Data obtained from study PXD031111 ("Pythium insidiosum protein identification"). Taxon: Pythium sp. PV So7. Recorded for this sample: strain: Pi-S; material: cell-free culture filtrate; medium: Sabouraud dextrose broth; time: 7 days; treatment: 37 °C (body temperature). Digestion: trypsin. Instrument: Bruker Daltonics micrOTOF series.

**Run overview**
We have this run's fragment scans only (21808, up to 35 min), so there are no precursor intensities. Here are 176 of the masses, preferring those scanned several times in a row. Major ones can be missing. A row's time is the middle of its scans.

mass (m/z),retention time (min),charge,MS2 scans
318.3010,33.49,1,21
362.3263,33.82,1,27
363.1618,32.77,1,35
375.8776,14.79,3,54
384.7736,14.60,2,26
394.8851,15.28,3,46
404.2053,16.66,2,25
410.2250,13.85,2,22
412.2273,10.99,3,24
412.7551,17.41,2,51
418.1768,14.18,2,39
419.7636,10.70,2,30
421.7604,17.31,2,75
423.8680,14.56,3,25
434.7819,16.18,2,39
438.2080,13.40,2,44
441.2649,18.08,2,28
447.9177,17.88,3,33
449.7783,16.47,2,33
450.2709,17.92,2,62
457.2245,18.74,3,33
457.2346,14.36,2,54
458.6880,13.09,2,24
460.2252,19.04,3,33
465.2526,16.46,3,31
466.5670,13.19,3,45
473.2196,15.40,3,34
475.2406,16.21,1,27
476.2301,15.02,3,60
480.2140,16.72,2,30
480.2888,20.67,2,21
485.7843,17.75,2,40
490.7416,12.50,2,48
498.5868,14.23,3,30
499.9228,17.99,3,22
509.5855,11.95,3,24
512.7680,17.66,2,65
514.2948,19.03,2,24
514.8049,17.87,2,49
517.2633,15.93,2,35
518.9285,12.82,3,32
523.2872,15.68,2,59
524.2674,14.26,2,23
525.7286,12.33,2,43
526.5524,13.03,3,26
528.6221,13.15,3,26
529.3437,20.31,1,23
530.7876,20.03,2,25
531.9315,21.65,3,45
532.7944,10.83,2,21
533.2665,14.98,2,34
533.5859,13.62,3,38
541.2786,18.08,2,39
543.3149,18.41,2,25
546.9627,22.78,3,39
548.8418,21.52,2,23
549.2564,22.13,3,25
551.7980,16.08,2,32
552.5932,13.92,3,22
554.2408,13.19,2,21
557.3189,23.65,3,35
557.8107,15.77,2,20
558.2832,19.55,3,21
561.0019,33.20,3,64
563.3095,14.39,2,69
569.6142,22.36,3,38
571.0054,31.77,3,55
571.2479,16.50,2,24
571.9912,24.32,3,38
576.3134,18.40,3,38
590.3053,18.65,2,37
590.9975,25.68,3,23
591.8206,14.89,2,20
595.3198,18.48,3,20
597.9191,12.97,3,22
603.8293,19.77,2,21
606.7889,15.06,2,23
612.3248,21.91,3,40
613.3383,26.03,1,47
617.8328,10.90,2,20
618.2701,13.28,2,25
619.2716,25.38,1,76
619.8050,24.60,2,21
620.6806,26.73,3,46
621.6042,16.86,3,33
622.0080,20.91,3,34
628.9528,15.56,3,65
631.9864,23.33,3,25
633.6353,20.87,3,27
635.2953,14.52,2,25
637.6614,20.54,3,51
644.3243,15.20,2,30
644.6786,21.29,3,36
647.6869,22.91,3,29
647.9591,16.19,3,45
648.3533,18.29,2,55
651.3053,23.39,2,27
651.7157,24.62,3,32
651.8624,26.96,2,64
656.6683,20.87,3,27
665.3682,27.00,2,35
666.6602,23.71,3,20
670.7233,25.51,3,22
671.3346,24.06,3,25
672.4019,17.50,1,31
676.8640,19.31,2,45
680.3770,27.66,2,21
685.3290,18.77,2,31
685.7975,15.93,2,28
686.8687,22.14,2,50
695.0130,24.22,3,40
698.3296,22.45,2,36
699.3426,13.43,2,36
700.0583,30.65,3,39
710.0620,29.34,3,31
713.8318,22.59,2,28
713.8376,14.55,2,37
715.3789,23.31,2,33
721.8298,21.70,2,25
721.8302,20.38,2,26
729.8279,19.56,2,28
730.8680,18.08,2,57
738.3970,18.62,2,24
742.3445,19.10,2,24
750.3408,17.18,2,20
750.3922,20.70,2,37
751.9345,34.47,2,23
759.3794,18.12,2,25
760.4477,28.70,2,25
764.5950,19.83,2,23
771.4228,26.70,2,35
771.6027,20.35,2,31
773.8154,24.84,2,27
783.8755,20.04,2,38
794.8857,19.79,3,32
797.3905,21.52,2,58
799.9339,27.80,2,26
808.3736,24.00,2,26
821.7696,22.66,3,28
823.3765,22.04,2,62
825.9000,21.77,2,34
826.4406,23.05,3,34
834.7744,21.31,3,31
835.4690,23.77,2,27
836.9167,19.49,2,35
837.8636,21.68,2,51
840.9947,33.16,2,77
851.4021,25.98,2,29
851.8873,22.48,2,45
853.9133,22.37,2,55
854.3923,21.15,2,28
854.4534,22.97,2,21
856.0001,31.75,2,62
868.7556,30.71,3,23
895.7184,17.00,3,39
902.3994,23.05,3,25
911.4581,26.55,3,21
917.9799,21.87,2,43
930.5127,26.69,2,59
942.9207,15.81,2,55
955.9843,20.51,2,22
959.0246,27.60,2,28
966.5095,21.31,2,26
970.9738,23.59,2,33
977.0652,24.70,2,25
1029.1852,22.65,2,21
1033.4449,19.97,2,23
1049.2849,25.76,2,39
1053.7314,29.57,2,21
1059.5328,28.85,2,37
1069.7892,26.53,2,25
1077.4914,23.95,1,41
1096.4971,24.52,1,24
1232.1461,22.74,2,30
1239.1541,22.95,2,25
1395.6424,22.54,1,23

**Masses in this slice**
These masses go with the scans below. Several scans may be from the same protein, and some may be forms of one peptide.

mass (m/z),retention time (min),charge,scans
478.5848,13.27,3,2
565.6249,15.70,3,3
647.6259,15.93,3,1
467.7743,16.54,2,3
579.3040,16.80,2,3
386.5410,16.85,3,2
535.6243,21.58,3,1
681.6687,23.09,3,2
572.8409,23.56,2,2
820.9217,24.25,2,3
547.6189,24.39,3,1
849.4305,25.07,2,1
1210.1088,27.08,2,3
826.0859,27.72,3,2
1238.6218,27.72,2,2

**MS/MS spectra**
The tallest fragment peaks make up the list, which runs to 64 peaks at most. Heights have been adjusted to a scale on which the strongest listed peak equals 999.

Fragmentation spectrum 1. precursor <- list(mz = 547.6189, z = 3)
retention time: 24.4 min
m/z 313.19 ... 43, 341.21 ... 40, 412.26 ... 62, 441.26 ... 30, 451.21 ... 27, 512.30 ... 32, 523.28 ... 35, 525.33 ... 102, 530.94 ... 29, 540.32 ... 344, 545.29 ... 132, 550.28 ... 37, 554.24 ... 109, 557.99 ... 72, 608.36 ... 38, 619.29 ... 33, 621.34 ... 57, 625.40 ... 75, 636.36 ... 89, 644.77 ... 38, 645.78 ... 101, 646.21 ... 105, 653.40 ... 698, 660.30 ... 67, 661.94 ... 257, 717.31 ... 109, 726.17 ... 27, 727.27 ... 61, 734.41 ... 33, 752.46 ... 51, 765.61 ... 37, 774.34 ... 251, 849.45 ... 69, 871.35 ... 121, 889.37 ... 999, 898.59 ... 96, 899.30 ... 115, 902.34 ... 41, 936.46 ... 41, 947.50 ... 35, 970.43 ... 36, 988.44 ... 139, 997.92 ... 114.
Possible sequences:
1. VQLAQLVDGGDWDPK (secure)
Identified fragments:
m/z 313.19 ... 43 [internal QLA], 341.21 ... 40 [b3], 412.26 ... 62 [b4], 441.26 ... 30 [?], 451.21 ... 27 [?], 512.30 ... 32 [?], 523.28 ... 35 [b5-17], 525.33 ... 102 [?], 530.94 ... 29 [?], 540.32 ... 344 [b5], 545.29 ... 132 [?], 550.28 ... 37 [?], 554.24 ... 109 [?], 557.99 ... 72 [?], 608.36 ... 38 [?], 619.29 ... 33 [?], 621.34 ... 57 [?], 625.40 ... 75 [a6], 636.36 ... 89 [b6-17], 644.77 ... 38 [?], 645.78 ... 101 [?], 646.21 ... 105 [?], 653.40 ... 698 [b6], 660.30 ... 67 [y5], 661.94 ... 257 [?], 717.31 ... 109 [y6], 726.17 ... 27 [?], 727.27 ... 61 [?], 734.41 ... 33 [?], 752.46 ... 51 [b7], 765.61 ... 37 [?], 774.34 ... 251 [y7], 849.45 ... 69 [?], 871.35 ... 121 [y8-18], 889.37 ... 999 [y8], 898.59 ... 96 [?], 899.30 ... 115 [?], 902.34 ... 41 [?], 936.46 ... 41 [?], 947.50 ... 35 [?], 970.43 ... 36 [y9-18], 988.44 ... 139 [y9], 997.92 ... 114 [?].

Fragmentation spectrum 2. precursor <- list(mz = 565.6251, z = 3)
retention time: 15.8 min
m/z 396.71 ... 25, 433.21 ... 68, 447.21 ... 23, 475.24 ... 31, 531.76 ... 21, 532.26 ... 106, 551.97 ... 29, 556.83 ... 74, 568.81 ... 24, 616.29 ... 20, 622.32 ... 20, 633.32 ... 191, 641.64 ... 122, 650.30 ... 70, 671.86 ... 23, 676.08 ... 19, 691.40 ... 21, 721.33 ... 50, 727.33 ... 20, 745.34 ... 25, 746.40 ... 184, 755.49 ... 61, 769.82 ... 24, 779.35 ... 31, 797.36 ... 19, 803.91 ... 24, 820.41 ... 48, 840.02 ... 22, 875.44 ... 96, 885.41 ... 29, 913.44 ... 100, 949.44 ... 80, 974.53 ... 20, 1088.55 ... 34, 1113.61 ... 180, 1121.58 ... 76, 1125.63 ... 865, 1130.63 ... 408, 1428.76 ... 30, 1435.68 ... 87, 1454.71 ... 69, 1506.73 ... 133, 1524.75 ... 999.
Possible sequences:
1. AVANNHNVELTVEER (secure)
Identified fragments:
m/z 396.71 ... 25 [?], 433.21 ... 68 [y3], 447.21 ... 23 [?], 475.24 ... 31 [?], 531.76 ... 21 [b10(2+)], 532.26 ... 106 [y4], 551.97 ... 29 [?], 556.83 ... 74 [?], 568.81 ... 24 [?], 616.29 ... 20 [y5-17], 622.32 ... 20 [?], 633.32 ... 191 [y5], 641.64 ... 122 [?], 650.30 ... 70 [?], 671.86 ... 23 [?], 676.08 ... 19 [?], 691.40 ... 21 [?], 721.33 ... 50 [b7], 727.33 ... 20 [?], 745.34 ... 25 [?], 746.40 ... 184 [y6], 755.49 ... 61 [?], 769.82 ... 24 [?], 779.35 ... 31 [?], 797.36 ... 19 [?], 803.91 ... 24 [y14-17(2+)], 820.41 ... 48 [b8], 840.02 ... 22 [?], 875.44 ... 96 [y7], 885.41 ... 29 [?], 913.44 ... 100 [?], 949.44 ... 80 [b9], 974.53 ... 20 [y8], 1088.55 ... 34 [y9], 1113.61 ... 180 [?], 1121.58 ... 76 [?], 1125.63 ... 865 [?], 1130.63 ... 408 [?], 1428.76 ... 30 [?], 1435.68 ... 87 [y12-18], 1454.71 ... 69 [?], 1506.73 ... 133 [y13-18], 1524.75 ... 999 [y13].

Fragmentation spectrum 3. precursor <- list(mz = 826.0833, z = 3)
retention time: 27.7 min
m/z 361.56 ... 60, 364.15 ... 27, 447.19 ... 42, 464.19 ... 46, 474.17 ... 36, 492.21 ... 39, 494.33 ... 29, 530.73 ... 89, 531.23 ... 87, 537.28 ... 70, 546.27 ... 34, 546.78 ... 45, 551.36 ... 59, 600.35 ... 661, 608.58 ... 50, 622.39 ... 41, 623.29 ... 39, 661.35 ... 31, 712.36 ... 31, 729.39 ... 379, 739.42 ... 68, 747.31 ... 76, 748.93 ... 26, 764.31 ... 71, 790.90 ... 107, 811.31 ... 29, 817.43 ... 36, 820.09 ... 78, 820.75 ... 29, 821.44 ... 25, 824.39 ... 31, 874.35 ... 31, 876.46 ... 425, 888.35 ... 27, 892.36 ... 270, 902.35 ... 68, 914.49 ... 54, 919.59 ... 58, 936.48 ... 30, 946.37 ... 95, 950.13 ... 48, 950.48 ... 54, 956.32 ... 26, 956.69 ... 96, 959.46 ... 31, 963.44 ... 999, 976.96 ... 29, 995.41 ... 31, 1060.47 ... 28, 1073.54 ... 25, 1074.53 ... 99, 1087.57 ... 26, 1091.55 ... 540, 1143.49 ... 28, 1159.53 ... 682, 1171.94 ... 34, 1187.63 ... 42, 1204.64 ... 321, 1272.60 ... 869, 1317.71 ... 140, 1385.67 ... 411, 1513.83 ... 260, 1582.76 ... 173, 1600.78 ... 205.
Possible sequences:
1. (cam)-YGWNDAQAPVIIQSFEPTNLR (favoured)
Identified fragments:
m/z 361.56 ... 60 [?], 364.15 ... 27 [?], 447.19 ... 42 [?], 464.19 ... 46 [b3], 474.17 ... 36 [?], 492.21 ... 39 [internal QSFE], 494.33 ... 29 [?], 530.73 ... 89 [?], 531.23 ... 87 [?], 537.28 ... 70 [y9-18(2+)], 546.27 ... 34 [y9(2+)], 546.78 ... 45 [?], 551.36 ... 59 [?], 600.35 ... 661 [y5], 608.58 ... 50 [?], 622.39 ... 41 [?], 623.29 ... 39 [?], 661.35 ... 31 [?], 712.36 ... 31 [y6-17], 729.39 ... 379 [y6], 739.42 ... 68 [?], 747.31 ... 76 [?], 748.93 ... 26 [?], 764.31 ... 71 [b6], 790.90 ... 107 [?], 811.31 ... 29 [?], 817.43 ... 36 [?], 820.09 ... 78 [prec-18(3+)], 820.75 ... 29 [?], 821.44 ... 25 [?], 824.39 ... 31 [?], 874.35 ... 31 [b7-18], 876.46 ... 425 [y7], 888.35 ... 27 [?], 892.36 ... 270 [b7], 902.35 ... 68 [?], 914.49 ... 54 [?], 919.59 ... 58 [?], 936.48 ... 30 [?], 946.37 ... 95 [b8-17], 950.13 ... 48 [?], 950.48 ... 54 [?], 956.32 ... 26 [?], 956.69 ... 96 [?], 959.46 ... 31 [?], 963.44 ... 999 [?], 976.96 ... 29 [?], 995.41 ... 31 [?], 1060.47 ... 28 [b9], 1073.54 ... 25 [y9-18], 1074.53 ... 99 [y9-17], 1087.57 ... 26 [?], 1091.55 ... 540 [y9], 1143.49 ... 28 [?], 1159.53 ... 682 [b10], 1171.94 ... 34 [?], 1187.63 ... 42 [y10-17], 1204.64 ... 321 [y10], 1272.60 ... 869 [b11], 1317.71 ... 140 [y11], 1385.67 ... 411 [b12], 1513.83 ... 260 [y13], 1582.76 ... 173 [b14-18], 1600.78 ... 205 [b14].

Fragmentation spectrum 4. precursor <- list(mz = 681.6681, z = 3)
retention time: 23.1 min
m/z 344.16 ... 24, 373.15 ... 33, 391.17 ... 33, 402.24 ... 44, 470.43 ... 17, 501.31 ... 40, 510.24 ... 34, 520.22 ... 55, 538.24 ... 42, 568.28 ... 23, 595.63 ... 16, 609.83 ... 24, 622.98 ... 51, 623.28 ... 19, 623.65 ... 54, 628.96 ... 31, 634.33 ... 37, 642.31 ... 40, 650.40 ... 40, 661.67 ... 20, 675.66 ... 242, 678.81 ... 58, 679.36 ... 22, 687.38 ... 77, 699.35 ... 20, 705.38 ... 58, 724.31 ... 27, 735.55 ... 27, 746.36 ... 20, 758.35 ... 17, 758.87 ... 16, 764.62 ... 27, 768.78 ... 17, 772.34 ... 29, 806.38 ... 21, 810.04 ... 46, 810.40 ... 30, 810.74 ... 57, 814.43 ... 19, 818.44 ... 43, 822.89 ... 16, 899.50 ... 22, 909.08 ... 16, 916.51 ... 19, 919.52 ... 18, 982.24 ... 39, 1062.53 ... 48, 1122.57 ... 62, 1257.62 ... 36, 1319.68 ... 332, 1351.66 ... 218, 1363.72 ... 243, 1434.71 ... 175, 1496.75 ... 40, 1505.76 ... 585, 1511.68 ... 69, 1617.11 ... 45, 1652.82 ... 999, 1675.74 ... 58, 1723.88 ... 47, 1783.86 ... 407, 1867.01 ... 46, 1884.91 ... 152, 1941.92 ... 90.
Possible sequences:
1. TGTMFADTRPYDWVVAGR (secure)
Identified fragments:
m/z 344.16 ... 24 [?], 373.15 ... 33 [b4-18], 391.17 ... 33 [b4], 402.24 ... 44 [?], 470.43 ... 17 [?], 501.31 ... 40 [y5], 510.24 ... 34 [a5], 520.22 ... 55 [b5-18], 538.24 ... 42 [b5], 568.28 ... 23 [?], 595.63 ... 16 [?], 609.83 ... 24 [y10(2+)], 622.98 ... 51 [?], 623.28 ... 19 [?], 623.65 ... 54 [?], 628.96 ... 31 [?], 634.33 ... 37 [?], 642.31 ... 40 [?], 650.40 ... 40 [?], 661.67 ... 20 [?], 675.66 ... 242 [prec-18(3+)], 678.81 ... 58 [b12(2+)], 679.36 ... 22 [?], 687.38 ... 77 [y6], 699.35 ... 20 [?], 705.38 ... 58 [?], 724.31 ... 27 [b7], 735.55 ... 27 [?], 746.36 ... 20 [?], 758.35 ... 17 [?], 758.87 ... 16 [?], 764.62 ... 27 [?], 768.78 ... 17 [?], 772.34 ... 29 [?], 806.38 ... 21 [?], 810.04 ... 46 [?], 810.40 ... 30 [?], 810.74 ... 57 [?], 814.43 ... 19 [?], 818.44 ... 43 [?], 822.89 ... 16 [?], 899.50 ... 22 [?], 909.08 ... 16 [?], 916.51 ... 19 [?], 919.52 ... 18 [?], 982.24 ... 39 [?], 1062.53 ... 48 [y9], 1122.57 ... 62 [?], 1257.62 ... 36 [?], 1319.68 ... 332 [y11], 1351.66 ... 218 [?], 1363.72 ... 243 [?], 1434.71 ... 175 [y12], 1496.75 ... 40 [?], 1505.76 ... 585 [y13], 1511.68 ... 69 [?], 1617.11 ... 45 [?], 1652.82 ... 999 [y14], 1675.74 ... 58 [?], 1723.88 ... 47 [?], 1783.86 ... 407 [y15], 1867.01 ... 46 [?], 1884.91 ... 152 [y16], 1941.92 ... 90 [y17].

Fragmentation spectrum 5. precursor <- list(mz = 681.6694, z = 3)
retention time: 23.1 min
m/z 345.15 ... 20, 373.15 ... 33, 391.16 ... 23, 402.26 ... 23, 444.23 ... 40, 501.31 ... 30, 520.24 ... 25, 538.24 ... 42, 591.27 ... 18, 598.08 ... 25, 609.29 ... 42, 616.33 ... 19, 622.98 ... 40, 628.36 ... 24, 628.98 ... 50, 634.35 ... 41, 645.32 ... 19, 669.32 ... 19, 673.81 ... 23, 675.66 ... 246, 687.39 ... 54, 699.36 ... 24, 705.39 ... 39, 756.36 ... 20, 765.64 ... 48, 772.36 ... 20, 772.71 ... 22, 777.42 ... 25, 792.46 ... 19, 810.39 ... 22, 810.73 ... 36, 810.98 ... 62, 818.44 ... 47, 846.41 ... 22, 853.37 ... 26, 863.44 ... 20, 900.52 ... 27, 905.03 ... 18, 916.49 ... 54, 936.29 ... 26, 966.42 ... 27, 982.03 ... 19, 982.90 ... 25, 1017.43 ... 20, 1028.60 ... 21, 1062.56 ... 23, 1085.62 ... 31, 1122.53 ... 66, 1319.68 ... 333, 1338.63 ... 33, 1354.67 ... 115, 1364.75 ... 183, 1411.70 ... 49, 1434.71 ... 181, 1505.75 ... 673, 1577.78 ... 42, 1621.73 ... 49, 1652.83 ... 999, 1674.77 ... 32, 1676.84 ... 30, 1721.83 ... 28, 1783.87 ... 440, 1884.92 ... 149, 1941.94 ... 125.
The same precursor as scan 4 and at about the same time. Shared peaks include scan 4's y6, y11, y12, y13, y14, y15, y16 and y17.
Possible sequences:
1. TGTMFADTRPYDWVVAGR (secure)
Identified fragments:
m/z 345.15 ... 20 [?], 373.15 ... 33 [b4-18], 391.16 ... 23 [b4], 402.26 ... 23 [?], 444.23 ... 40 [?], 501.31 ... 30 [y5], 520.24 ... 25 [?], 538.24 ... 42 [b5], 591.27 ... 18 [?], 598.08 ... 25 [?], 609.29 ... 42 [?], 616.33 ... 19 [?], 622.98 ... 40 [?], 628.36 ... 24 [?], 628.98 ... 50 [y16(3+)], 634.35 ... 41 [?], 645.32 ... 19 [?], 669.32 ... 19 [?], 673.81 ... 23 [?], 675.66 ... 246 [prec-18(3+)], 687.39 ... 54 [y6], 699.36 ... 24 [?], 705.39 ... 39 [?], 756.36 ... 20 [?], 765.64 ... 48 [?], 772.36 ... 20 [?], 772.71 ... 22 [?], 777.42 ... 25 [?], 792.46 ... 19 [?], 810.39 ... 22 [?], 810.73 ... 36 [?], 810.98 ... 62 [?], 818.44 ... 47 [?], 846.41 ... 22 [?], 853.37 ... 26 [?], 863.44 ... 20 [?], 900.52 ... 27 [?], 905.03 ... 18 [?], 916.49 ... 54 [?], 936.29 ... 26 [?], 966.42 ... 27 [?], 982.03 ... 19 [?], 982.90 ... 25 [?], 1017.43 ... 20 [?], 1028.60 ... 21 [?], 1062.56 ... 23 [?], 1085.62 ... 31 [?], 1122.53 ... 66 [?], 1319.68 ... 333 [y11], 1338.63 ... 33 [?], 1354.67 ... 115 [?], 1364.75 ... 183 [?], 1411.70 ... 49 [?], 1434.71 ... 181 [y12], 1505.75 ... 673 [y13], 1577.78 ... 42 [?], 1621.73 ... 49 [?], 1652.83 ... 999 [y14], 1674.77 ... 32 [?], 1676.84 ... 30 [?], 1721.83 ... 28 [?], 1783.87 ... 440 [y15], 1884.92 ... 149 [y16], 1941.94 ... 125 [y17].

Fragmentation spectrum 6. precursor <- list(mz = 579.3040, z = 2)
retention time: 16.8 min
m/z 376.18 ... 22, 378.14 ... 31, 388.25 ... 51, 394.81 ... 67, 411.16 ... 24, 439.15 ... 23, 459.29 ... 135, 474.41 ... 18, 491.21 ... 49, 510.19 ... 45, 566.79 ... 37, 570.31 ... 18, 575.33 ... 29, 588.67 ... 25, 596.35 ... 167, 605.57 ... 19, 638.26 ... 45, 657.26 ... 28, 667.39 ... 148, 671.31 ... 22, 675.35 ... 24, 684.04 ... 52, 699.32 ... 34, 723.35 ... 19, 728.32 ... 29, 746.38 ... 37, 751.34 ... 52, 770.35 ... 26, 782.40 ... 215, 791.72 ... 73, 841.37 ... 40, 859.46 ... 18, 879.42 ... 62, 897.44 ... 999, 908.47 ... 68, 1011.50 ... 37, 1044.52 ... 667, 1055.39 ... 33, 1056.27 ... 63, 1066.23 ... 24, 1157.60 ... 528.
Possible sequences:
1. LFDDAHAAGLK (secure)
Identified fragments:
m/z 376.18 ... 22 [?], 378.14 ... 31 [?], 388.25 ... 51 [y4], 394.81 ... 67 [?], 411.16 ... 24 [?], 439.15 ... 23 [internal DDAH], 459.29 ... 135 [y5], 474.41 ... 18 [?], 491.21 ... 49 [b4], 510.19 ... 45 [?], 566.79 ... 37 [?], 570.31 ... 18 [?], 575.33 ... 29 [?], 588.67 ... 25 [?], 596.35 ... 167 [y6], 605.57 ... 19 [?], 638.26 ... 45 [?], 657.26 ... 28 [?], 667.39 ... 148 [y7], 671.31 ... 22 [?], 675.35 ... 24 [?], 684.04 ... 52 [?], 699.32 ... 34 [?], 723.35 ... 19 [?], 728.32 ... 29 [?], 746.38 ... 37 [?], 751.34 ... 52 [?], 770.35 ... 26 [b7], 782.40 ... 215 [y8], 791.72 ... 73 [?], 841.37 ... 40 [b8], 859.46 ... 18 [?], 879.42 ... 62 [y9-18], 897.44 ... 999 [y9], 908.47 ... 68 [?], 1011.50 ... 37 [b10], 1044.52 ... 667 [y10], 1055.39 ... 33 [?], 1056.27 ... 63 [?], 1066.23 ... 24 [?], 1157.60 ... 528 [?].

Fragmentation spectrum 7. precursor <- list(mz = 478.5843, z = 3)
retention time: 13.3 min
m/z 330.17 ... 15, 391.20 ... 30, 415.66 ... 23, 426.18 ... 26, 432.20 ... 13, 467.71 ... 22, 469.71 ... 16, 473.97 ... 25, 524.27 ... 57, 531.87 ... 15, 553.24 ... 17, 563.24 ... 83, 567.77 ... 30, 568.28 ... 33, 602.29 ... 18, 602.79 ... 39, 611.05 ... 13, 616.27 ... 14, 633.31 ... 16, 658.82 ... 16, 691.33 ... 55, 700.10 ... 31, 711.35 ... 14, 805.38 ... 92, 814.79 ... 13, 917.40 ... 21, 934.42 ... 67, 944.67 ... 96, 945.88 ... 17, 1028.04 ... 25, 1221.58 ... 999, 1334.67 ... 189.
Possible sequences:
1. VISSIENKGDSER (secure)
Identified fragments:
m/z 330.17 ... 15 [?], 391.20 ... 30 [y3], 415.66 ... 23 [?], 426.18 ... 26 [?], 432.20 ... 13 [?], 467.71 ... 22 [y8(2+)], 469.71 ... 16 [?], 473.97 ... 25 [?], 524.27 ... 57 [?], 531.87 ... 15 [?], 553.24 ... 17 [?], 563.24 ... 83 [y5], 567.77 ... 30 [y10(2+)], 568.28 ... 33 [?], 602.29 ... 18 [y11-18(2+)], 602.79 ... 39 [?], 611.05 ... 13 [?], 616.27 ... 14 [?], 633.31 ... 16 [?], 658.82 ... 16 [y12-18(2+)], 691.33 ... 55 [y6], 700.10 ... 31 [?], 711.35 ... 14 [?], 805.38 ... 92 [y7], 814.79 ... 13 [?], 917.40 ... 21 [y8-17], 934.42 ... 67 [y8], 944.67 ... 96 [?], 945.88 ... 17 [?], 1028.04 ... 25 [?], 1221.58 ... 999 [y11], 1334.67 ... 189 [y12].

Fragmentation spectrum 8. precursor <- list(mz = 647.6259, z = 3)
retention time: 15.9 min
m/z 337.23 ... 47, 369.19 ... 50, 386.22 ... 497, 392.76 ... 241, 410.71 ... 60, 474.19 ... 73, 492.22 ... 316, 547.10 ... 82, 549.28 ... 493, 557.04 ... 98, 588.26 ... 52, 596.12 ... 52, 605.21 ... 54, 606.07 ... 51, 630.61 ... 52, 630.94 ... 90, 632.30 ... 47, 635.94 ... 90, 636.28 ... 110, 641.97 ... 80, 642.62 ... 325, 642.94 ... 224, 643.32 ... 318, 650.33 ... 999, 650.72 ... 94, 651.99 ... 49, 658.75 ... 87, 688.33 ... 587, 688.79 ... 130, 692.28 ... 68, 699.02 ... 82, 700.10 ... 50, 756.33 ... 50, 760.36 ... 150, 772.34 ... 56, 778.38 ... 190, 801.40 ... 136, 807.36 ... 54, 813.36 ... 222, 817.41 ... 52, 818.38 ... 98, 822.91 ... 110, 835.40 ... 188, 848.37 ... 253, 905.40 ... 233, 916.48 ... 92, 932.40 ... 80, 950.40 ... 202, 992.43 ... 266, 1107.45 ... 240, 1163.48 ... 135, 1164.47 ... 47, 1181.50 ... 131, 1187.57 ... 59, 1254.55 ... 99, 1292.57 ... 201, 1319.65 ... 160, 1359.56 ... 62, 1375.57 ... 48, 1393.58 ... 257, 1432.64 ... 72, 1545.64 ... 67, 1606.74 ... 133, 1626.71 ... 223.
Possible sequences: unassigned

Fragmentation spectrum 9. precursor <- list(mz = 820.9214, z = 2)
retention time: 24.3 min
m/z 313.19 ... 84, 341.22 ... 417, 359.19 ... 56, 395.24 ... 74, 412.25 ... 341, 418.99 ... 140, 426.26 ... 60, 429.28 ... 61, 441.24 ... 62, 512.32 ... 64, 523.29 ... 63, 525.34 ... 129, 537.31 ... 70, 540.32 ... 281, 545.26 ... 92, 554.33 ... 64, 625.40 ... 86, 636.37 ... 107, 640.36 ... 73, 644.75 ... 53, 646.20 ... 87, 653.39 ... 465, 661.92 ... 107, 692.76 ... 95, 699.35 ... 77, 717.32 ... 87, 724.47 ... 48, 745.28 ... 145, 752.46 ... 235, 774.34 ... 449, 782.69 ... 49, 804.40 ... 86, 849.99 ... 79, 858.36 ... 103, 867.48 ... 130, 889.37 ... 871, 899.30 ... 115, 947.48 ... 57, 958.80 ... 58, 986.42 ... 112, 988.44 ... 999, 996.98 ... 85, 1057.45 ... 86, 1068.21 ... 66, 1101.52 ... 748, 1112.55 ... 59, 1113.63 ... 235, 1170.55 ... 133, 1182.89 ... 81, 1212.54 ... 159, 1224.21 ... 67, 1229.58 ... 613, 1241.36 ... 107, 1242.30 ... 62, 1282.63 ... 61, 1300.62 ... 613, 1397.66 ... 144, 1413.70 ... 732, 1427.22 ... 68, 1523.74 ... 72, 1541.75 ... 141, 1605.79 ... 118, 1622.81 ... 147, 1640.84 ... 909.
The same neutral mass as scan 1, at another charge and at about the same time. Shared peaks include that scan's b4, b5, b6, b7, y6, y7, y8 and y9.
Possible sequences:
1. VQLAQLVDGGDWDPK (secure)
Identified fragments:
m/z 313.19 ... 84 [internal QLA], 341.22 ... 417 [b3], 359.19 ... 56 [y3], 395.24 ... 74 [?], 412.25 ... 341 [b4], 418.99 ... 140 [?], 426.26 ... 60 [?], 429.28 ... 61 [?], 441.24 ... 62 [internal QLAQ], 512.32 ... 64 [a5], 523.29 ... 63 [b5-17], 525.34 ... 129 [?], 537.31 ... 70 [?], 540.32 ... 281 [b5], 545.26 ... 92 [y4], 554.33 ... 64 [?], 625.40 ... 86 [a6], 636.37 ... 107 [b6-17], 640.36 ... 73 [?], 644.75 ... 53 [?], 646.20 ... 87 [?], 653.39 ... 465 [b6], 661.92 ... 107 [?], 692.76 ... 95 [?], 699.35 ... 77 [?], 717.32 ... 87 [y6], 724.47 ... 48 [a7], 745.28 ... 145 [?], 752.46 ... 235 [b7], 774.34 ... 449 [y7], 782.69 ... 49 [?], 804.40 ... 86 [?], 849.99 ... 79 [?], 858.36 ... 103 [?], 867.48 ... 130 [b8], 889.37 ... 871 [y8], 899.30 ... 115 [?], 947.48 ... 57 [?], 958.80 ... 58 [?], 986.42 ... 112 [?], 988.44 ... 999 [y9], 996.98 ... 85 [?], 1057.45 ... 86 [?], 1068.21 ... 66 [?], 1101.52 ... 748 [y10], 1112.55 ... 59 [?], 1113.63 ... 235 [?], 1170.55 ... 133 [?], 1182.89 ... 81 [?], 1212.54 ... 159 [y11-17], 1224.21 ... 67 [?], 1229.58 ... 613 [y11], 1241.36 ... 107 [?], 1242.30 ... 62 [?], 1282.63 ... 61 [b12], 1300.62 ... 613 [y12], 1397.66 ... 144 [b13], 1413.70 ... 732 [y13], 1427.22 ... 68 [?], 1523.74 ... 72 [y14-18], 1541.75 ... 141 [y14], 1605.79 ... 118 [?], 1622.81 ... 147 [?], 1640.84 ... 909 [?].

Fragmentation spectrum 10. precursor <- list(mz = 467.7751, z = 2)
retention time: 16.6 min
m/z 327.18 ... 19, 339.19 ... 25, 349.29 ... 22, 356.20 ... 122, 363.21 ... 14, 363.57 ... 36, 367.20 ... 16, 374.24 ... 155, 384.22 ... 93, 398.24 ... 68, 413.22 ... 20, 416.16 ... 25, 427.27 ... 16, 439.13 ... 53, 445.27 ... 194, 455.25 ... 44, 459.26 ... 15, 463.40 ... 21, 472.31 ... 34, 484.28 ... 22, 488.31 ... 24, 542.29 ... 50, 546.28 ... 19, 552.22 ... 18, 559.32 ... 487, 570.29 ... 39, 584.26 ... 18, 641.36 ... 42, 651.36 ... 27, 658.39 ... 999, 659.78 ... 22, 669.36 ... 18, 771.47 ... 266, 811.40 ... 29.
Possible sequences:
1. YLVNAVAGK (secure)
Identified fragments:
m/z 327.18 ... 19 [?], 339.19 ... 25 [?], 349.29 ... 22 [?], 356.20 ... 122 [?], 363.21 ... 14 [?], 363.57 ... 36 [?], 367.20 ... 16 [?], 374.24 ... 155 [y4], 384.22 ... 93 [internal VNAV], 398.24 ... 68 [internal LVNA], 413.22 ... 20 [?], 416.16 ... 25 [?], 427.27 ... 16 [?], 439.13 ... 53 [?], 445.27 ... 194 [y5], 455.25 ... 44 [?], 459.26 ... 15 [prec-17(2+)], 463.40 ... 21 [?], 472.31 ... 34 [?], 484.28 ... 22 [?], 488.31 ... 24 [?], 542.29 ... 50 [y6-17], 546.28 ... 19 [?], 552.22 ... 18 [?], 559.32 ... 487 [y6], 570.29 ... 39 [?], 584.26 ... 18 [?], 641.36 ... 42 [y7-17], 651.36 ... 27 [?], 658.39 ... 999 [y7], 659.78 ... 22 [?], 669.36 ... 18 [?], 771.47 ... 266 [y8], 811.40 ... 29 [?].

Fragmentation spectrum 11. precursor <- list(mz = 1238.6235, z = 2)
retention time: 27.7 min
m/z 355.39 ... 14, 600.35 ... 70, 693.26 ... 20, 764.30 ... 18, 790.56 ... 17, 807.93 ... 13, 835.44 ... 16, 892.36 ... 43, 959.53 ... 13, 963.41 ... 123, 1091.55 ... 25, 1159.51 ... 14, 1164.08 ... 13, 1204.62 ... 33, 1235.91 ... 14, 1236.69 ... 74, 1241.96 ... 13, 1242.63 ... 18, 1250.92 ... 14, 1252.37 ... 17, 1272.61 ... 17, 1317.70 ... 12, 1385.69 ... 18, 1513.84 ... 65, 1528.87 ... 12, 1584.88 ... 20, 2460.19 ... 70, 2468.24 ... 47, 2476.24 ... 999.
Possible sequences:
1. (cam)-YGWNDAQAPVIIQSFEPTNLR (outside chance)
Identified fragments:
m/z 355.39 ... 14 [?], 600.35 ... 70 [y5], 693.26 ... 20 [b5], 764.30 ... 18 [b6], 790.56 ... 17 [?], 807.93 ... 13 [?], 835.44 ... 16 [?], 892.36 ... 43 [b7], 959.53 ... 13 [?], 963.41 ... 123 [b8], 1091.55 ... 25 [y9], 1159.51 ... 14 [b10], 1164.08 ... 13 [?], 1204.62 ... 33 [y10], 1235.91 ... 14 [?], 1236.69 ... 74 [?], 1241.96 ... 13 [?], 1242.63 ... 18 [?], 1250.92 ... 14 [?], 1252.37 ... 17 [?], 1272.61 ... 17 [b11], 1317.70 ... 12 [y11], 1385.69 ... 18 [b12], 1513.84 ... 65 [y13], 1528.87 ... 12 [?], 1584.88 ... 20 [y14], 2460.19 ... 70 [?], 2468.24 ... 47 [?], 2476.24 ... 999 [prec].

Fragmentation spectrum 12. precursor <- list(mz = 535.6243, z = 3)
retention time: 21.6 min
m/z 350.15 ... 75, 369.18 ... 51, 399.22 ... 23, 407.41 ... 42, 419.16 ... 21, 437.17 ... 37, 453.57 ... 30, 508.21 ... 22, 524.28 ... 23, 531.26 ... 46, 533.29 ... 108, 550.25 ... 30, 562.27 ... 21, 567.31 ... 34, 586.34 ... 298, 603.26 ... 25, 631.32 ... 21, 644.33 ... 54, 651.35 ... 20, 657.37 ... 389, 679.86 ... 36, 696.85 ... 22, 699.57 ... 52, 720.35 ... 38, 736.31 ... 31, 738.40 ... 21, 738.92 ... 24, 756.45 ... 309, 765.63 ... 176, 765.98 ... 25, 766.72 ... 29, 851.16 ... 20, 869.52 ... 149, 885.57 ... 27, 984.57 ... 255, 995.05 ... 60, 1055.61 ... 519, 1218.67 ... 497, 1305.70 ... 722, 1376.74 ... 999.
Possible sequences:
1. EVASYAN(deam)IVAPWKR (secure)
Identified fragments:
m/z 350.15 ... 75 [?], 369.18 ... 51 [b4-18], 399.22 ... 23 [internal AN(deam)IV], 407.41 ... 42 [?], 419.16 ... 21 [?], 437.17 ... 37 [?], 453.57 ... 30 [?], 508.21 ... 22 [?], 524.28 ... 23 [?], 531.26 ... 46 [?], 533.29 ... 108 [?], 550.25 ... 30 [b5], 562.27 ... 21 [?], 567.31 ... 34 [?], 586.34 ... 298 [y4], 603.26 ... 25 [?], 631.32 ... 21 [?], 644.33 ... 54 [?], 651.35 ... 20 [?], 657.37 ... 389 [y5], 679.86 ... 36 [y12-18(2+)], 696.85 ... 22 [?], 699.57 ... 52 [?], 720.35 ... 38 [?], 736.31 ... 31 [b7], 738.40 ... 21 [y13(2+)], 738.92 ... 24 [?], 756.45 ... 309 [y6], 765.63 ... 176 [?], 765.98 ... 25 [?], 766.72 ... 29 [?], 851.16 ... 20 [?], 869.52 ... 149 [y7], 885.57 ... 27 [?], 984.57 ... 255 [y8], 995.05 ... 60 [?], 1055.61 ... 519 [y9], 1218.67 ... 497 [y10], 1305.70 ... 722 [y11], 1376.74 ... 999 [y12].

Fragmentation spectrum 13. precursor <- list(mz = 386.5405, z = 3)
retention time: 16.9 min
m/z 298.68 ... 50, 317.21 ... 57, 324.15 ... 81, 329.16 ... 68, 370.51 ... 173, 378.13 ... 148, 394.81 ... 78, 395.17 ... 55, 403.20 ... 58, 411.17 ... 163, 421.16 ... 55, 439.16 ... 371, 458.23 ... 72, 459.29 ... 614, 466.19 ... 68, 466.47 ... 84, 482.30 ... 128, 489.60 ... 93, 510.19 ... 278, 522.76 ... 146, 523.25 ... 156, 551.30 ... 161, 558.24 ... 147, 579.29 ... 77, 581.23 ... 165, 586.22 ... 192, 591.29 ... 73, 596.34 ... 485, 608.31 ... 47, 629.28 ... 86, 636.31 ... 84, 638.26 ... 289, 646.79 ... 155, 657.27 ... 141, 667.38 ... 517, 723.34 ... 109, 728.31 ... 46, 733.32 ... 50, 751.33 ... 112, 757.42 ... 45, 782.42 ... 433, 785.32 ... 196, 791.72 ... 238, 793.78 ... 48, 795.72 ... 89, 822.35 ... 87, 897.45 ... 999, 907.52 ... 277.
The same neutral mass as scan 6, at another charge and at about the same time. Shared peaks include that scan's y5, y6, y7, y8 and y9.
Possible sequences:
1. LFDDAHAAGLK (secure)
Identified fragments:
m/z 298.68 ... 50 [y6(2+)], 317.21 ... 57 [y3], 324.15 ... 81 [?], 329.16 ... 68 [?], 370.51 ... 173 [?], 378.13 ... 148 [?], 394.81 ... 78 [?], 395.17 ... 55 [?], 403.20 ... 58 [?], 411.17 ... 163 [?], 421.16 ... 55 [?], 439.16 ... 371 [?], 458.23 ... 72 [?], 459.29 ... 614 [y5], 466.19 ... 68 [?], 466.47 ... 84 [?], 482.30 ... 128 [?], 489.60 ... 93 [?], 510.19 ... 278 [?], 522.76 ... 146 [y10(2+)], 523.25 ... 156 [?], 551.30 ... 161 [?], 558.24 ... 147 [?], 579.29 ... 77 [?], 581.23 ... 165 [?], 586.22 ... 192 [?], 591.29 ... 73 [?], 596.34 ... 485 [y6], 608.31 ... 47 [?], 629.28 ... 86 [?], 636.31 ... 84 [?], 638.26 ... 289 [?], 646.79 ... 155 [?], 657.27 ... 141 [?], 667.38 ... 517 [y7], 723.34 ... 109 [?], 728.31 ... 46 [?], 733.32 ... 50 [?], 751.33 ... 112 [?], 757.42 ... 45 [?], 782.42 ... 433 [y8], 785.32 ... 196 [?], 791.72 ... 238 [?], 793.78 ... 48 [?], 795.72 ... 89 [?], 822.35 ... 87 [?], 897.45 ... 999 [y9], 907.52 ... 277 [?].

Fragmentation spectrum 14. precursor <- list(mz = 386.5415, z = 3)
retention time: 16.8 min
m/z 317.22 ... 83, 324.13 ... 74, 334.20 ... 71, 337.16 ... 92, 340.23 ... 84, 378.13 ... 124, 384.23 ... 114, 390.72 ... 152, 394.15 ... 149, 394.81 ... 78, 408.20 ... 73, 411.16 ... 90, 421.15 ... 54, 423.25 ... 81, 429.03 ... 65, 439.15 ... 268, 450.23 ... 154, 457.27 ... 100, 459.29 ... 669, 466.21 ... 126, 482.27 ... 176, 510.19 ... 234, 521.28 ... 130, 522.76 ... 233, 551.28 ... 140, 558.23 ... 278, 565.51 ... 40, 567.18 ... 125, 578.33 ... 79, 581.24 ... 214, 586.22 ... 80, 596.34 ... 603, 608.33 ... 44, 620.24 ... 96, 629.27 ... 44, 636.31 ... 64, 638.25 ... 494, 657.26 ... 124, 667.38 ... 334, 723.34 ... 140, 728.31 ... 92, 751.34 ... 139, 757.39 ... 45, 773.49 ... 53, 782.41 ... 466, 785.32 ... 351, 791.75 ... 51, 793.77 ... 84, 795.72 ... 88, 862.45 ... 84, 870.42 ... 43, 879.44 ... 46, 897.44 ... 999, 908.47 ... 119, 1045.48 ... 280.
Same precursor as scan 13 and at about the same time. Recurring here: that scan's y3, y5, y6, y7, y8, y9 and y10(2+).
Possible sequences:
1. LFDDAHAAGLK (secure)
Identified fragments:
m/z 317.22 ... 83 [y3], 324.13 ... 74 [?], 334.20 ... 71 [y7(2+)], 337.16 ... 92 [internal HAAG], 340.23 ... 84 [?], 378.13 ... 124 [?], 384.23 ... 114 [?], 390.72 ... 152 [?], 394.15 ... 149 [?], 394.81 ... 78 [?], 408.20 ... 73 [?], 411.16 ... 90 [?], 421.15 ... 54 [?], 423.25 ... 81 [?], 429.03 ... 65 [?], 439.15 ... 268 [internal DDAH], 450.23 ... 154 [?], 457.27 ... 100 [?], 459.29 ... 669 [y5], 466.21 ... 126 [?], 482.27 ... 176 [?], 510.19 ... 234 [?], 521.28 ... 130 [?], 522.76 ... 233 [y10(2+)], 551.28 ... 140 [?], 558.23 ... 278 [?], 565.51 ... 40 [?], 567.18 ... 125 [?], 578.33 ... 79 [?], 581.24 ... 214 [?], 586.22 ... 80 [?], 596.34 ... 603 [y6], 608.33 ... 44 [?], 620.24 ... 96 [?], 629.27 ... 44 [?], 636.31 ... 64 [?], 638.25 ... 494 [?], 657.26 ... 124 [?], 667.38 ... 334 [y7], 723.34 ... 140 [?], 728.31 ... 92 [?], 751.34 ... 139 [?], 757.39 ... 45 [?], 773.49 ... 53 [?], 782.41 ... 466 [y8], 785.32 ... 351 [?], 791.75 ... 51 [?], 793.77 ... 84 [?], 795.72 ... 88 [?], 862.45 ... 84 [?], 870.42 ... 43 [?], 879.44 ... 46 [y9-18], 897.44 ... 999 [y9], 908.47 ... 119 [?], 1045.48 ... 280 [?].

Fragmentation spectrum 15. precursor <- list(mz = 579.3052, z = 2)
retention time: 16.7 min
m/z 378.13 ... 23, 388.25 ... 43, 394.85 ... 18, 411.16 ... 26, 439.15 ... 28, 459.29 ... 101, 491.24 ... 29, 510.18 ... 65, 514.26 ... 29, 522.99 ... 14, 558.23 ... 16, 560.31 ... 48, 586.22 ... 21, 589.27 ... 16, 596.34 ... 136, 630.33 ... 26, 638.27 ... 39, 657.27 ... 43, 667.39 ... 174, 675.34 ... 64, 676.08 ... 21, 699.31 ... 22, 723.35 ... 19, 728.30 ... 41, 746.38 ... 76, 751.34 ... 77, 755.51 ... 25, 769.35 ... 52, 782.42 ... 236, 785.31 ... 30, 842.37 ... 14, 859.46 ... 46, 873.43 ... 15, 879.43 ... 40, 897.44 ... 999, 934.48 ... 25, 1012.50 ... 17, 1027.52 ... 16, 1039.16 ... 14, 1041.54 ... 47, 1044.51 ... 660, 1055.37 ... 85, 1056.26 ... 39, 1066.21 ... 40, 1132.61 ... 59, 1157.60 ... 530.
Same precursor as scan 6 and at about the same time. Recurring here: scan 6's y4, y5, y6, y7, y8, y9 and y10.
Possible sequences:
1. LFDDAHAAGLK (secure)
Identified fragments:
m/z 378.13 ... 23 [?], 388.25 ... 43 [y4], 394.85 ... 18 [?], 411.16 ... 26 [?], 439.15 ... 28 [internal DDAH], 459.29 ... 101 [y5], 491.24 ... 29 [?], 510.18 ... 65 [?], 514.26 ... 29 [?], 522.99 ... 14 [?], 558.23 ... 16 [?], 560.31 ... 48 [?], 586.22 ... 21 [?], 589.27 ... 16 [?], 596.34 ... 136 [y6], 630.33 ... 26 [?], 638.27 ... 39 [?], 657.27 ... 43 [?], 667.39 ... 174 [y7], 675.34 ... 64 [?], 676.08 ... 21 [?], 699.31 ... 22 [b6], 723.35 ... 19 [?], 728.30 ... 41 [?], 746.38 ... 76 [?], 751.34 ... 77 [?], 755.51 ... 25 [?], 769.35 ... 52 [?], 782.42 ... 236 [y8], 785.31 ... 30 [?], 842.37 ... 14 [?], 859.46 ... 46 [?], 873.43 ... 15 [?], 879.43 ... 40 [y9-18], 897.44 ... 999 [y9], 934.48 ... 25 [?], 1012.50 ... 17 [?], 1027.52 ... 16 [?], 1039.16 ... 14 [?], 1041.54 ... 47 [?], 1044.51 ... 660 [y10], 1055.37 ... 85 [?], 1056.26 ... 39 [?], 1066.21 ... 40 [?], 1132.61 ... 59 [?], 1157.60 ... 530 [?].

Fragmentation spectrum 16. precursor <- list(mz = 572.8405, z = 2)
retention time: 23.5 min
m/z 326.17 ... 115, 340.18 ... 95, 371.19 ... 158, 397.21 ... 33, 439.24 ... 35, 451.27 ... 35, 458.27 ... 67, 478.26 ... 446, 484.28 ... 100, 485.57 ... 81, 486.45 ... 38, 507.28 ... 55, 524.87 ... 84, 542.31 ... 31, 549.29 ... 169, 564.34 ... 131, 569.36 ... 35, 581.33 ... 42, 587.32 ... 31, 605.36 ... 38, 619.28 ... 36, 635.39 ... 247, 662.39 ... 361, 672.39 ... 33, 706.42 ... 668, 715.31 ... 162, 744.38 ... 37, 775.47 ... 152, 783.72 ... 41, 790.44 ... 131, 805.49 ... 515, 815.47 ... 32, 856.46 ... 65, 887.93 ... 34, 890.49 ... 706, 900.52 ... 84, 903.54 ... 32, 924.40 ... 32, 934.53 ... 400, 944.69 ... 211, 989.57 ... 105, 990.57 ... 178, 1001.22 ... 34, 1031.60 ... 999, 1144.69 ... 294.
Possible sequences:
1. LPEVAALIYR (secure)
Identified fragments:
m/z 326.17 ... 115 [?], 340.18 ... 95 [b3], 371.19 ... 158 [?], 397.21 ... 33 [internal PEVA], 439.24 ... 35 [?], 451.27 ... 35 [y3], 458.27 ... 67 [?], 478.26 ... 446 [?], 484.28 ... 100 [?], 485.57 ... 81 [?], 486.45 ... 38 [?], 507.28 ... 55 [?], 524.87 ... 84 [?], 542.31 ... 31 [?], 549.29 ... 169 [?], 564.34 ... 131 [y4], 569.36 ... 35 [?], 581.33 ... 42 [b6], 587.32 ... 31 [?], 605.36 ... 38 [?], 619.28 ... 36 [?], 635.39 ... 247 [y5], 662.39 ... 361 [?], 672.39 ... 33 [?], 706.42 ... 668 [y6], 715.31 ... 162 [?], 744.38 ... 37 [?], 775.47 ... 152 [?], 783.72 ... 41 [?], 790.44 ... 131 [?], 805.49 ... 515 [y7], 815.47 ... 32 [?], 856.46 ... 65 [?], 887.93 ... 34 [?], 890.49 ... 706 [?], 900.52 ... 84 [?], 903.54 ... 32 [?], 924.40 ... 32 [?], 934.53 ... 400 [y8], 944.69 ... 211 [?], 989.57 ... 105 [?], 990.57 ... 178 [?], 1001.22 ... 34 [?], 1031.60 ... 999 [y9], 1144.69 ... 294 [?].

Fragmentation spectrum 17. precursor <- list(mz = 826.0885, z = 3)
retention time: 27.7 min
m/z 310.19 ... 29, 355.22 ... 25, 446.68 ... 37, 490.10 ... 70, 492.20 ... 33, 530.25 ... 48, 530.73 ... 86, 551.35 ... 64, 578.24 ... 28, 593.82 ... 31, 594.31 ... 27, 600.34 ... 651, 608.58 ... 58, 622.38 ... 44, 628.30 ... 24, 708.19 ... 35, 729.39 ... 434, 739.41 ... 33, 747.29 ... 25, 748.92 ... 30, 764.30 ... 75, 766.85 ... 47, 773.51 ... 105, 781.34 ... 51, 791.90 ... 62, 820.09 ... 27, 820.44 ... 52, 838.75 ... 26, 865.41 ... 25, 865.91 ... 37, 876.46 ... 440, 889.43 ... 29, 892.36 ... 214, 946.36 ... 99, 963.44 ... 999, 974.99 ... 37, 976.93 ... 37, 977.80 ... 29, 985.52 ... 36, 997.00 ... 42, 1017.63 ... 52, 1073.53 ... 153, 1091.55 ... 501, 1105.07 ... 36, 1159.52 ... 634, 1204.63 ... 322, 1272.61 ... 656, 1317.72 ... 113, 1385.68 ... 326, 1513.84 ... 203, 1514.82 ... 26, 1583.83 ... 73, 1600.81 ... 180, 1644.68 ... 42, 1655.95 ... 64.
Possible sequences:
1. (cam)-YGWNDAQAPVIIQSFEPTNLR (uncertain)
Identified fragments:
m/z 310.19 ... 29 [?], 355.22 ... 25 [?], 446.68 ... 37 [?], 490.10 ... 70 [?], 492.20 ... 33 [?], 530.25 ... 48 [?], 530.73 ... 86 [?], 551.35 ... 64 [?], 578.24 ... 28 [b4], 593.82 ... 31 [y10-18(2+)], 594.31 ... 27 [y10-17(2+)], 600.34 ... 651 [y5], 608.58 ... 58 [?], 622.38 ... 44 [?], 628.30 ... 24 [?], 708.19 ... 35 [?], 729.39 ... 434 [y6], 739.41 ... 33 [?], 747.29 ... 25 [?], 748.92 ... 30 [?], 764.30 ... 75 [b6], 766.85 ... 47 [?], 773.51 ... 105 [?], 781.34 ... 51 [?], 791.90 ... 62 [?], 820.09 ... 27 [prec-18(3+)], 820.44 ... 52 [?], 838.75 ... 26 [?], 865.41 ... 25 [?], 865.91 ... 37 [?], 876.46 ... 440 [y7], 889.43 ... 29 [?], 892.36 ... 214 [b7], 946.36 ... 99 [b8-17], 963.44 ... 999 [?], 974.99 ... 37 [?], 976.93 ... 37 [?], 977.80 ... 29 [?], 985.52 ... 36 [?], 997.00 ... 42 [?], 1017.63 ... 52 [?], 1073.53 ... 153 [y9-18], 1091.55 ... 501 [y9], 1105.07 ... 36 [?], 1159.52 ... 634 [b10], 1204.63 ... 322 [y10], 1272.61 ... 656 [b11], 1317.72 ... 113 [y11], 1385.68 ... 326 [b12], 1513.84 ... 203 [y13], 1514.82 ... 26 [?], 1583.83 ... 73 [?], 1600.81 ... 180 [b14], 1644.68 ... 42 [?], 1655.95 ... 64 [?].

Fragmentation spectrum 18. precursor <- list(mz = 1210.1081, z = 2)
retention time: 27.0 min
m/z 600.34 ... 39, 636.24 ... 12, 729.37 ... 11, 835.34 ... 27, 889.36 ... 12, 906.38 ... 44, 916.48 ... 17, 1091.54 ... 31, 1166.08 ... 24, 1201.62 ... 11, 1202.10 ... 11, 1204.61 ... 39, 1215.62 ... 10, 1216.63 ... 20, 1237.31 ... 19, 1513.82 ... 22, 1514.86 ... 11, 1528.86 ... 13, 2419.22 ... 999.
Possible sequences:
1. YGWNDAQAPVIIQSFEPTNLR (probable)
Identified fragments:
m/z 600.34 ... 39 [y5], 636.24 ... 12 [b5], 729.37 ... 11 [y6], 835.34 ... 27 [b7], 889.36 ... 12 [b8-17], 906.38 ... 44 [b8], 916.48 ... 17 [?], 1091.54 ... 31 [y9], 1166.08 ... 24 [?], 1201.62 ... 11 [?], 1202.10 ... 11 [?], 1204.61 ... 39 [y10], 1215.62 ... 10 [?], 1216.63 ... 20 [?], 1237.31 ... 19 [?], 1513.82 ... 22 [y13], 1514.86 ... 11 [?], 1528.86 ... 13 [?], 2419.22 ... 999 [?].

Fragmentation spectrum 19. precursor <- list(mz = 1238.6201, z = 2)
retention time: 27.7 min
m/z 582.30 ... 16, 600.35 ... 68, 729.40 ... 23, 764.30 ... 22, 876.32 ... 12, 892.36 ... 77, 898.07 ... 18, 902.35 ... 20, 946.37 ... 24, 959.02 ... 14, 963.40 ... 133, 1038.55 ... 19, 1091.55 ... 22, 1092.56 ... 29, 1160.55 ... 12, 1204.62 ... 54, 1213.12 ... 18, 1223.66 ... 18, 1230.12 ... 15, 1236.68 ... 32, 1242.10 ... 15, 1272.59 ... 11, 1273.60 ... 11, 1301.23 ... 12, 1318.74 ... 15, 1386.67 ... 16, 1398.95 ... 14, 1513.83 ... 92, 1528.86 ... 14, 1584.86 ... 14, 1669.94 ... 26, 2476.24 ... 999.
Possible sequences:
1. (cam)-YGWNDAQAPVIIQSFEPTNLR (outside chance)
Identified fragments:
m/z 582.30 ... 16 [?], 600.35 ... 68 [y5], 729.40 ... 23 [?], 764.30 ... 22 [b6], 876.32 ... 12 [?], 892.36 ... 77 [b7], 898.07 ... 18 [?], 902.35 ... 20 [?], 946.37 ... 24 [b8-17], 959.02 ... 14 [?], 963.40 ... 133 [b8], 1038.55 ... 19 [?], 1091.55 ... 22 [y9], 1092.56 ... 29 [y9 M+1], 1160.55 ... 12 [?], 1204.62 ... 54 [y10], 1213.12 ... 18 [?], 1223.66 ... 18 [?], 1230.12 ... 15 [prec-17(2+)], 1236.68 ... 32 [?], 1242.10 ... 15 [?], 1272.59 ... 11 [b11], 1273.60 ... 11 [b11 M+1], 1301.23 ... 12 [?], 1318.74 ... 15 [?], 1386.67 ... 16 [?], 1398.95 ... 14 [?], 1513.83 ... 92 [y13], 1528.86 ... 14 [?], 1584.86 ... 14 [y14], 1669.94 ... 26 [?], 2476.24 ... 999 [prec].

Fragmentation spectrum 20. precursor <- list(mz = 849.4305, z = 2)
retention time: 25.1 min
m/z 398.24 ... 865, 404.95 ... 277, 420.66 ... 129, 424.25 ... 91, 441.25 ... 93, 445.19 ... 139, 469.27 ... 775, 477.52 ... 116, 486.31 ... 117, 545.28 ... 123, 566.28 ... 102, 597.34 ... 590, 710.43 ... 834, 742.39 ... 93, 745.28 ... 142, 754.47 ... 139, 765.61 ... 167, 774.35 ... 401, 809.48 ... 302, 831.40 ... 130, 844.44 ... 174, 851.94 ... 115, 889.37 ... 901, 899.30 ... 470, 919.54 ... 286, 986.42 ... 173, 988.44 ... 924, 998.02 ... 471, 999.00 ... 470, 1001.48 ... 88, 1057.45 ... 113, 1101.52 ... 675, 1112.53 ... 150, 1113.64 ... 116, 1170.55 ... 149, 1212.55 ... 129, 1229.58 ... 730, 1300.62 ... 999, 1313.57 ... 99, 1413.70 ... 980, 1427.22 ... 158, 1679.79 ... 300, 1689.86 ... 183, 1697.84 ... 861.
Against scan 1, this peptide measures about 57.01 Da heavier. Shared peaks include that scan's y7, y8 and y9. Moved by the same mass: scan 1's b4 to 469.27, b5 to 597.34, b6 to 710.43, b7 to 809.48.
Possible sequences:
1. (cam)-VQLAQLVDGGDWDPK (favoured)
Identified fragments:
m/z 398.24 ... 865 [b3], 404.95 ... 277 [?], 420.66 ... 129 [?], 424.25 ... 91 [?], 441.25 ... 93 [internal QLAQ], 445.19 ... 139 [y8(2+)], 469.27 ... 775 [b4], 477.52 ... 116 [?], 486.31 ... 117 [?], 545.28 ... 123 [y4], 566.28 ... 102 [?], 597.34 ... 590 [b5], 710.43 ... 834 [b6], 742.39 ... 93 [?], 745.28 ... 142 [?], 754.47 ... 139 [?], 765.61 ... 167 [?], 774.35 ... 401 [y7], 809.48 ... 302 [b7], 831.40 ... 130 [?], 844.44 ... 174 [?], 851.94 ... 115 [?], 889.37 ... 901 [y8], 899.30 ... 470 [?], 919.54 ... 286 [?], 986.42 ... 173 [?], 988.44 ... 924 [y9], 998.02 ... 471 [?], 999.00 ... 470 [?], 1001.48 ... 88 [?], 1057.45 ... 113 [?], 1101.52 ... 675 [y10], 1112.53 ... 150 [?], 1113.64 ... 116 [?], 1170.55 ... 149 [?], 1212.55 ... 129 [y11-17], 1229.58 ... 730 [y11], 1300.62 ... 999 [y12], 1313.57 ... 99 [?], 1413.70 ... 980 [y13], 1427.22 ... 158 [?], 1679.79 ... 300 [?], 1689.86 ... 183 [?], 1697.84 ... 861 [prec].

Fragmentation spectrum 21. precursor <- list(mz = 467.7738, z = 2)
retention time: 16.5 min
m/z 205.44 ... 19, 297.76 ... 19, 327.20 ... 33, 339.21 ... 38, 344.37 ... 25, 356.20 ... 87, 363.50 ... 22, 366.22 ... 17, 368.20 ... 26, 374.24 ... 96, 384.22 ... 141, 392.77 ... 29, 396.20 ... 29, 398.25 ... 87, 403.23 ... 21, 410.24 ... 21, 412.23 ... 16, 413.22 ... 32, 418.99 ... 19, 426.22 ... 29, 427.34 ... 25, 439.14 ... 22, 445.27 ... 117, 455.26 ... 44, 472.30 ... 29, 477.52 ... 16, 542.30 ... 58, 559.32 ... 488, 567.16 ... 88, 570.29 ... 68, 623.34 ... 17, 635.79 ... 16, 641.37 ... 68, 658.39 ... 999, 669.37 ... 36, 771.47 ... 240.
Same precursor as scan 10 and at about the same time. Shared peaks include scan 10's y4, y5, y6, y7 and y8.
Possible sequences:
1. YLVNAVAGK (secure)
Identified fragments:
m/z 205.44 ... 19 [?], 297.76 ... 19 [?], 327.20 ... 33 [internal LVN], 339.21 ... 38 [?], 344.37 ... 25 [?], 356.20 ... 87 [?], 363.50 ... 22 [?], 366.22 ... 17 [?], 368.20 ... 26 [?], 374.24 ... 96 [y4], 384.22 ... 141 [internal VNAV], 392.77 ... 29 [?], 396.20 ... 29 [?], 398.25 ... 87 [?], 403.23 ... 21 [?], 410.24 ... 21 [?], 412.23 ... 16 [?], 413.22 ... 32 [?], 418.99 ... 19 [?], 426.22 ... 29 [?], 427.34 ... 25 [?], 439.14 ... 22 [?], 445.27 ... 117 [y5], 455.26 ... 44 [?], 472.30 ... 29 [?], 477.52 ... 16 [?], 542.30 ... 58 [y6-17], 559.32 ... 488 [y6], 567.16 ... 88 [?], 570.29 ... 68 [?], 623.34 ... 17 [?], 635.79 ... 16 [?], 641.37 ... 68 [y7-17], 658.39 ... 999 [y7], 669.37 ... 36 [?], 771.47 ... 240 [y8].

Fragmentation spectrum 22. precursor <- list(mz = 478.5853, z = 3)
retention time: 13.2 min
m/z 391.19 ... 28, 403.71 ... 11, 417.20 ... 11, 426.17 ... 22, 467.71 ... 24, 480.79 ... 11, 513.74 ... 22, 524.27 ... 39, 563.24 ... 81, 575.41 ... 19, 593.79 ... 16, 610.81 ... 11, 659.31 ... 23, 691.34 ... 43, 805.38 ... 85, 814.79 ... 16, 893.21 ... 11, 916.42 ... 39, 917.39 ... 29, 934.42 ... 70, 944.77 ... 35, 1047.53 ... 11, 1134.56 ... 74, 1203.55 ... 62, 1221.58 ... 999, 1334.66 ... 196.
The same precursor as scan 7 and at about the same time. Recurring here: scan 7's y3, y5, y6, y7, y8, y8(2+), y11 and y12.
Possible sequences:
1. VISSIENKGDSER (secure)
Identified fragments:
m/z 391.19 ... 28 [y3], 403.71 ... 11 [?], 417.20 ... 11 [internal SSIE], 426.17 ... 22 [?], 467.71 ... 24 [y8(2+)], 480.79 ... 11 [?], 513.74 ... 22 [?], 524.27 ... 39 [y9(2+)], 563.24 ... 81 [y5], 575.41 ... 19 [?], 593.79 ... 16 [?], 610.81 ... 11 [?], 659.31 ... 23 [y12-17(2+)], 691.34 ... 43 [y6], 805.38 ... 85 [y7], 814.79 ... 16 [?], 893.21 ... 11 [?], 916.42 ... 39 [y8-18], 917.39 ... 29 [y8-17], 934.42 ... 70 [y8], 944.77 ... 35 [?], 1047.53 ... 11 [?], 1134.56 ... 74 [y10], 1203.55 ... 62 [y11-18], 1221.58 ... 999 [y11], 1334.66 ... 196 [y12].

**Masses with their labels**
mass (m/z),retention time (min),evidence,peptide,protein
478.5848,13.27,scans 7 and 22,VISSIENKGDSER,14-3-3 domain-containing protein (A0A8K1CKE9)
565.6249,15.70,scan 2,AVANNHNVELTVEER,14-3-3 domain-containing protein (A0A8K1CKE9)
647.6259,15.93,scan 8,unknown,-
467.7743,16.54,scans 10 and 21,YLVNAVAGK,glycerophosphodiester phosphodiesterase (A0AAD5LMX6)
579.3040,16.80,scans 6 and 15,LFDDAHAAGLK,glycerophosphodiester phosphodiesterase (A0AAD5LMX6)
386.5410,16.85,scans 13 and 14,LFDDAHAAGLK,glycerophosphodiester phosphodiesterase (A0AAD5LMX6)
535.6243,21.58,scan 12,EVASYAN(deam)IVAPWKR,glycerophosphodiester phosphodiesterase (A0AAD5LMX6)
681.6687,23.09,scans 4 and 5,TGTMFADTRPYDWVVAGR,glycerophosphodiester phosphodiesterase (A0AAD5LMX6)
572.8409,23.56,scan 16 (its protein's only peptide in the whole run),LPEVAALIYR,Citrate synthase (A0A8K1FF08) (rests on one peptide)
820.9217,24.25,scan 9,VQLAQLVDGGDWDPK,glycerophosphodiester phosphodiesterase (A0AAD5LMX6)
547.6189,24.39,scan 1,VQLAQLVDGGDWDPK,glycerophosphodiester phosphodiesterase (A0AAD5LMX6)
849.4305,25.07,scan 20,(cam)-VQLAQLVDGGDWDPK (uncertain),"glycerophosphodiester phosphodiesterase (A0AAD5LMX6), if the peptide is right"
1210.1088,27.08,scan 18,YGWNDAQAPVIIQSFEPTNLR,glycerophosphodiester phosphodiesterase (A0AAD5LMX6)
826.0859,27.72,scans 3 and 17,(cam)-YGWNDAQAPVIIQSFEPTNLR (uncertain),"glycerophosphodiester phosphodiesterase (A0AAD5LMX6), if the peptide is right"
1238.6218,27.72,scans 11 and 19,(cam)-YGWNDAQAPVIIQSFEPTNLR (only a guess),"glycerophosphodiester phosphodiesterase (A0AAD5LMX6), if the peptide is right"

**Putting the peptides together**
- Scans 1, 4, 5, 6, 9, 10, 12, 13, 14, 15, 18 and 21: 6 peptides of glycerophosphodiester phosphodiesterase (P43SY_005194, A0AAD5LMX6, Pythium insidiosum). These scans cover residues 225-245, 253-285, 300-322 and 351-361 of its 417 residues. Scans 3, 11, 17, 19 and 20 may belong here too.
- Scans 2, 7 and 22: 2 peptides of 14-3-3 domain-containing protein (Poli38472_014703, A0A8K1CKE9, Pythium oligandrum). These scans cover residues 28-42 and 62-74 of its 249 residues.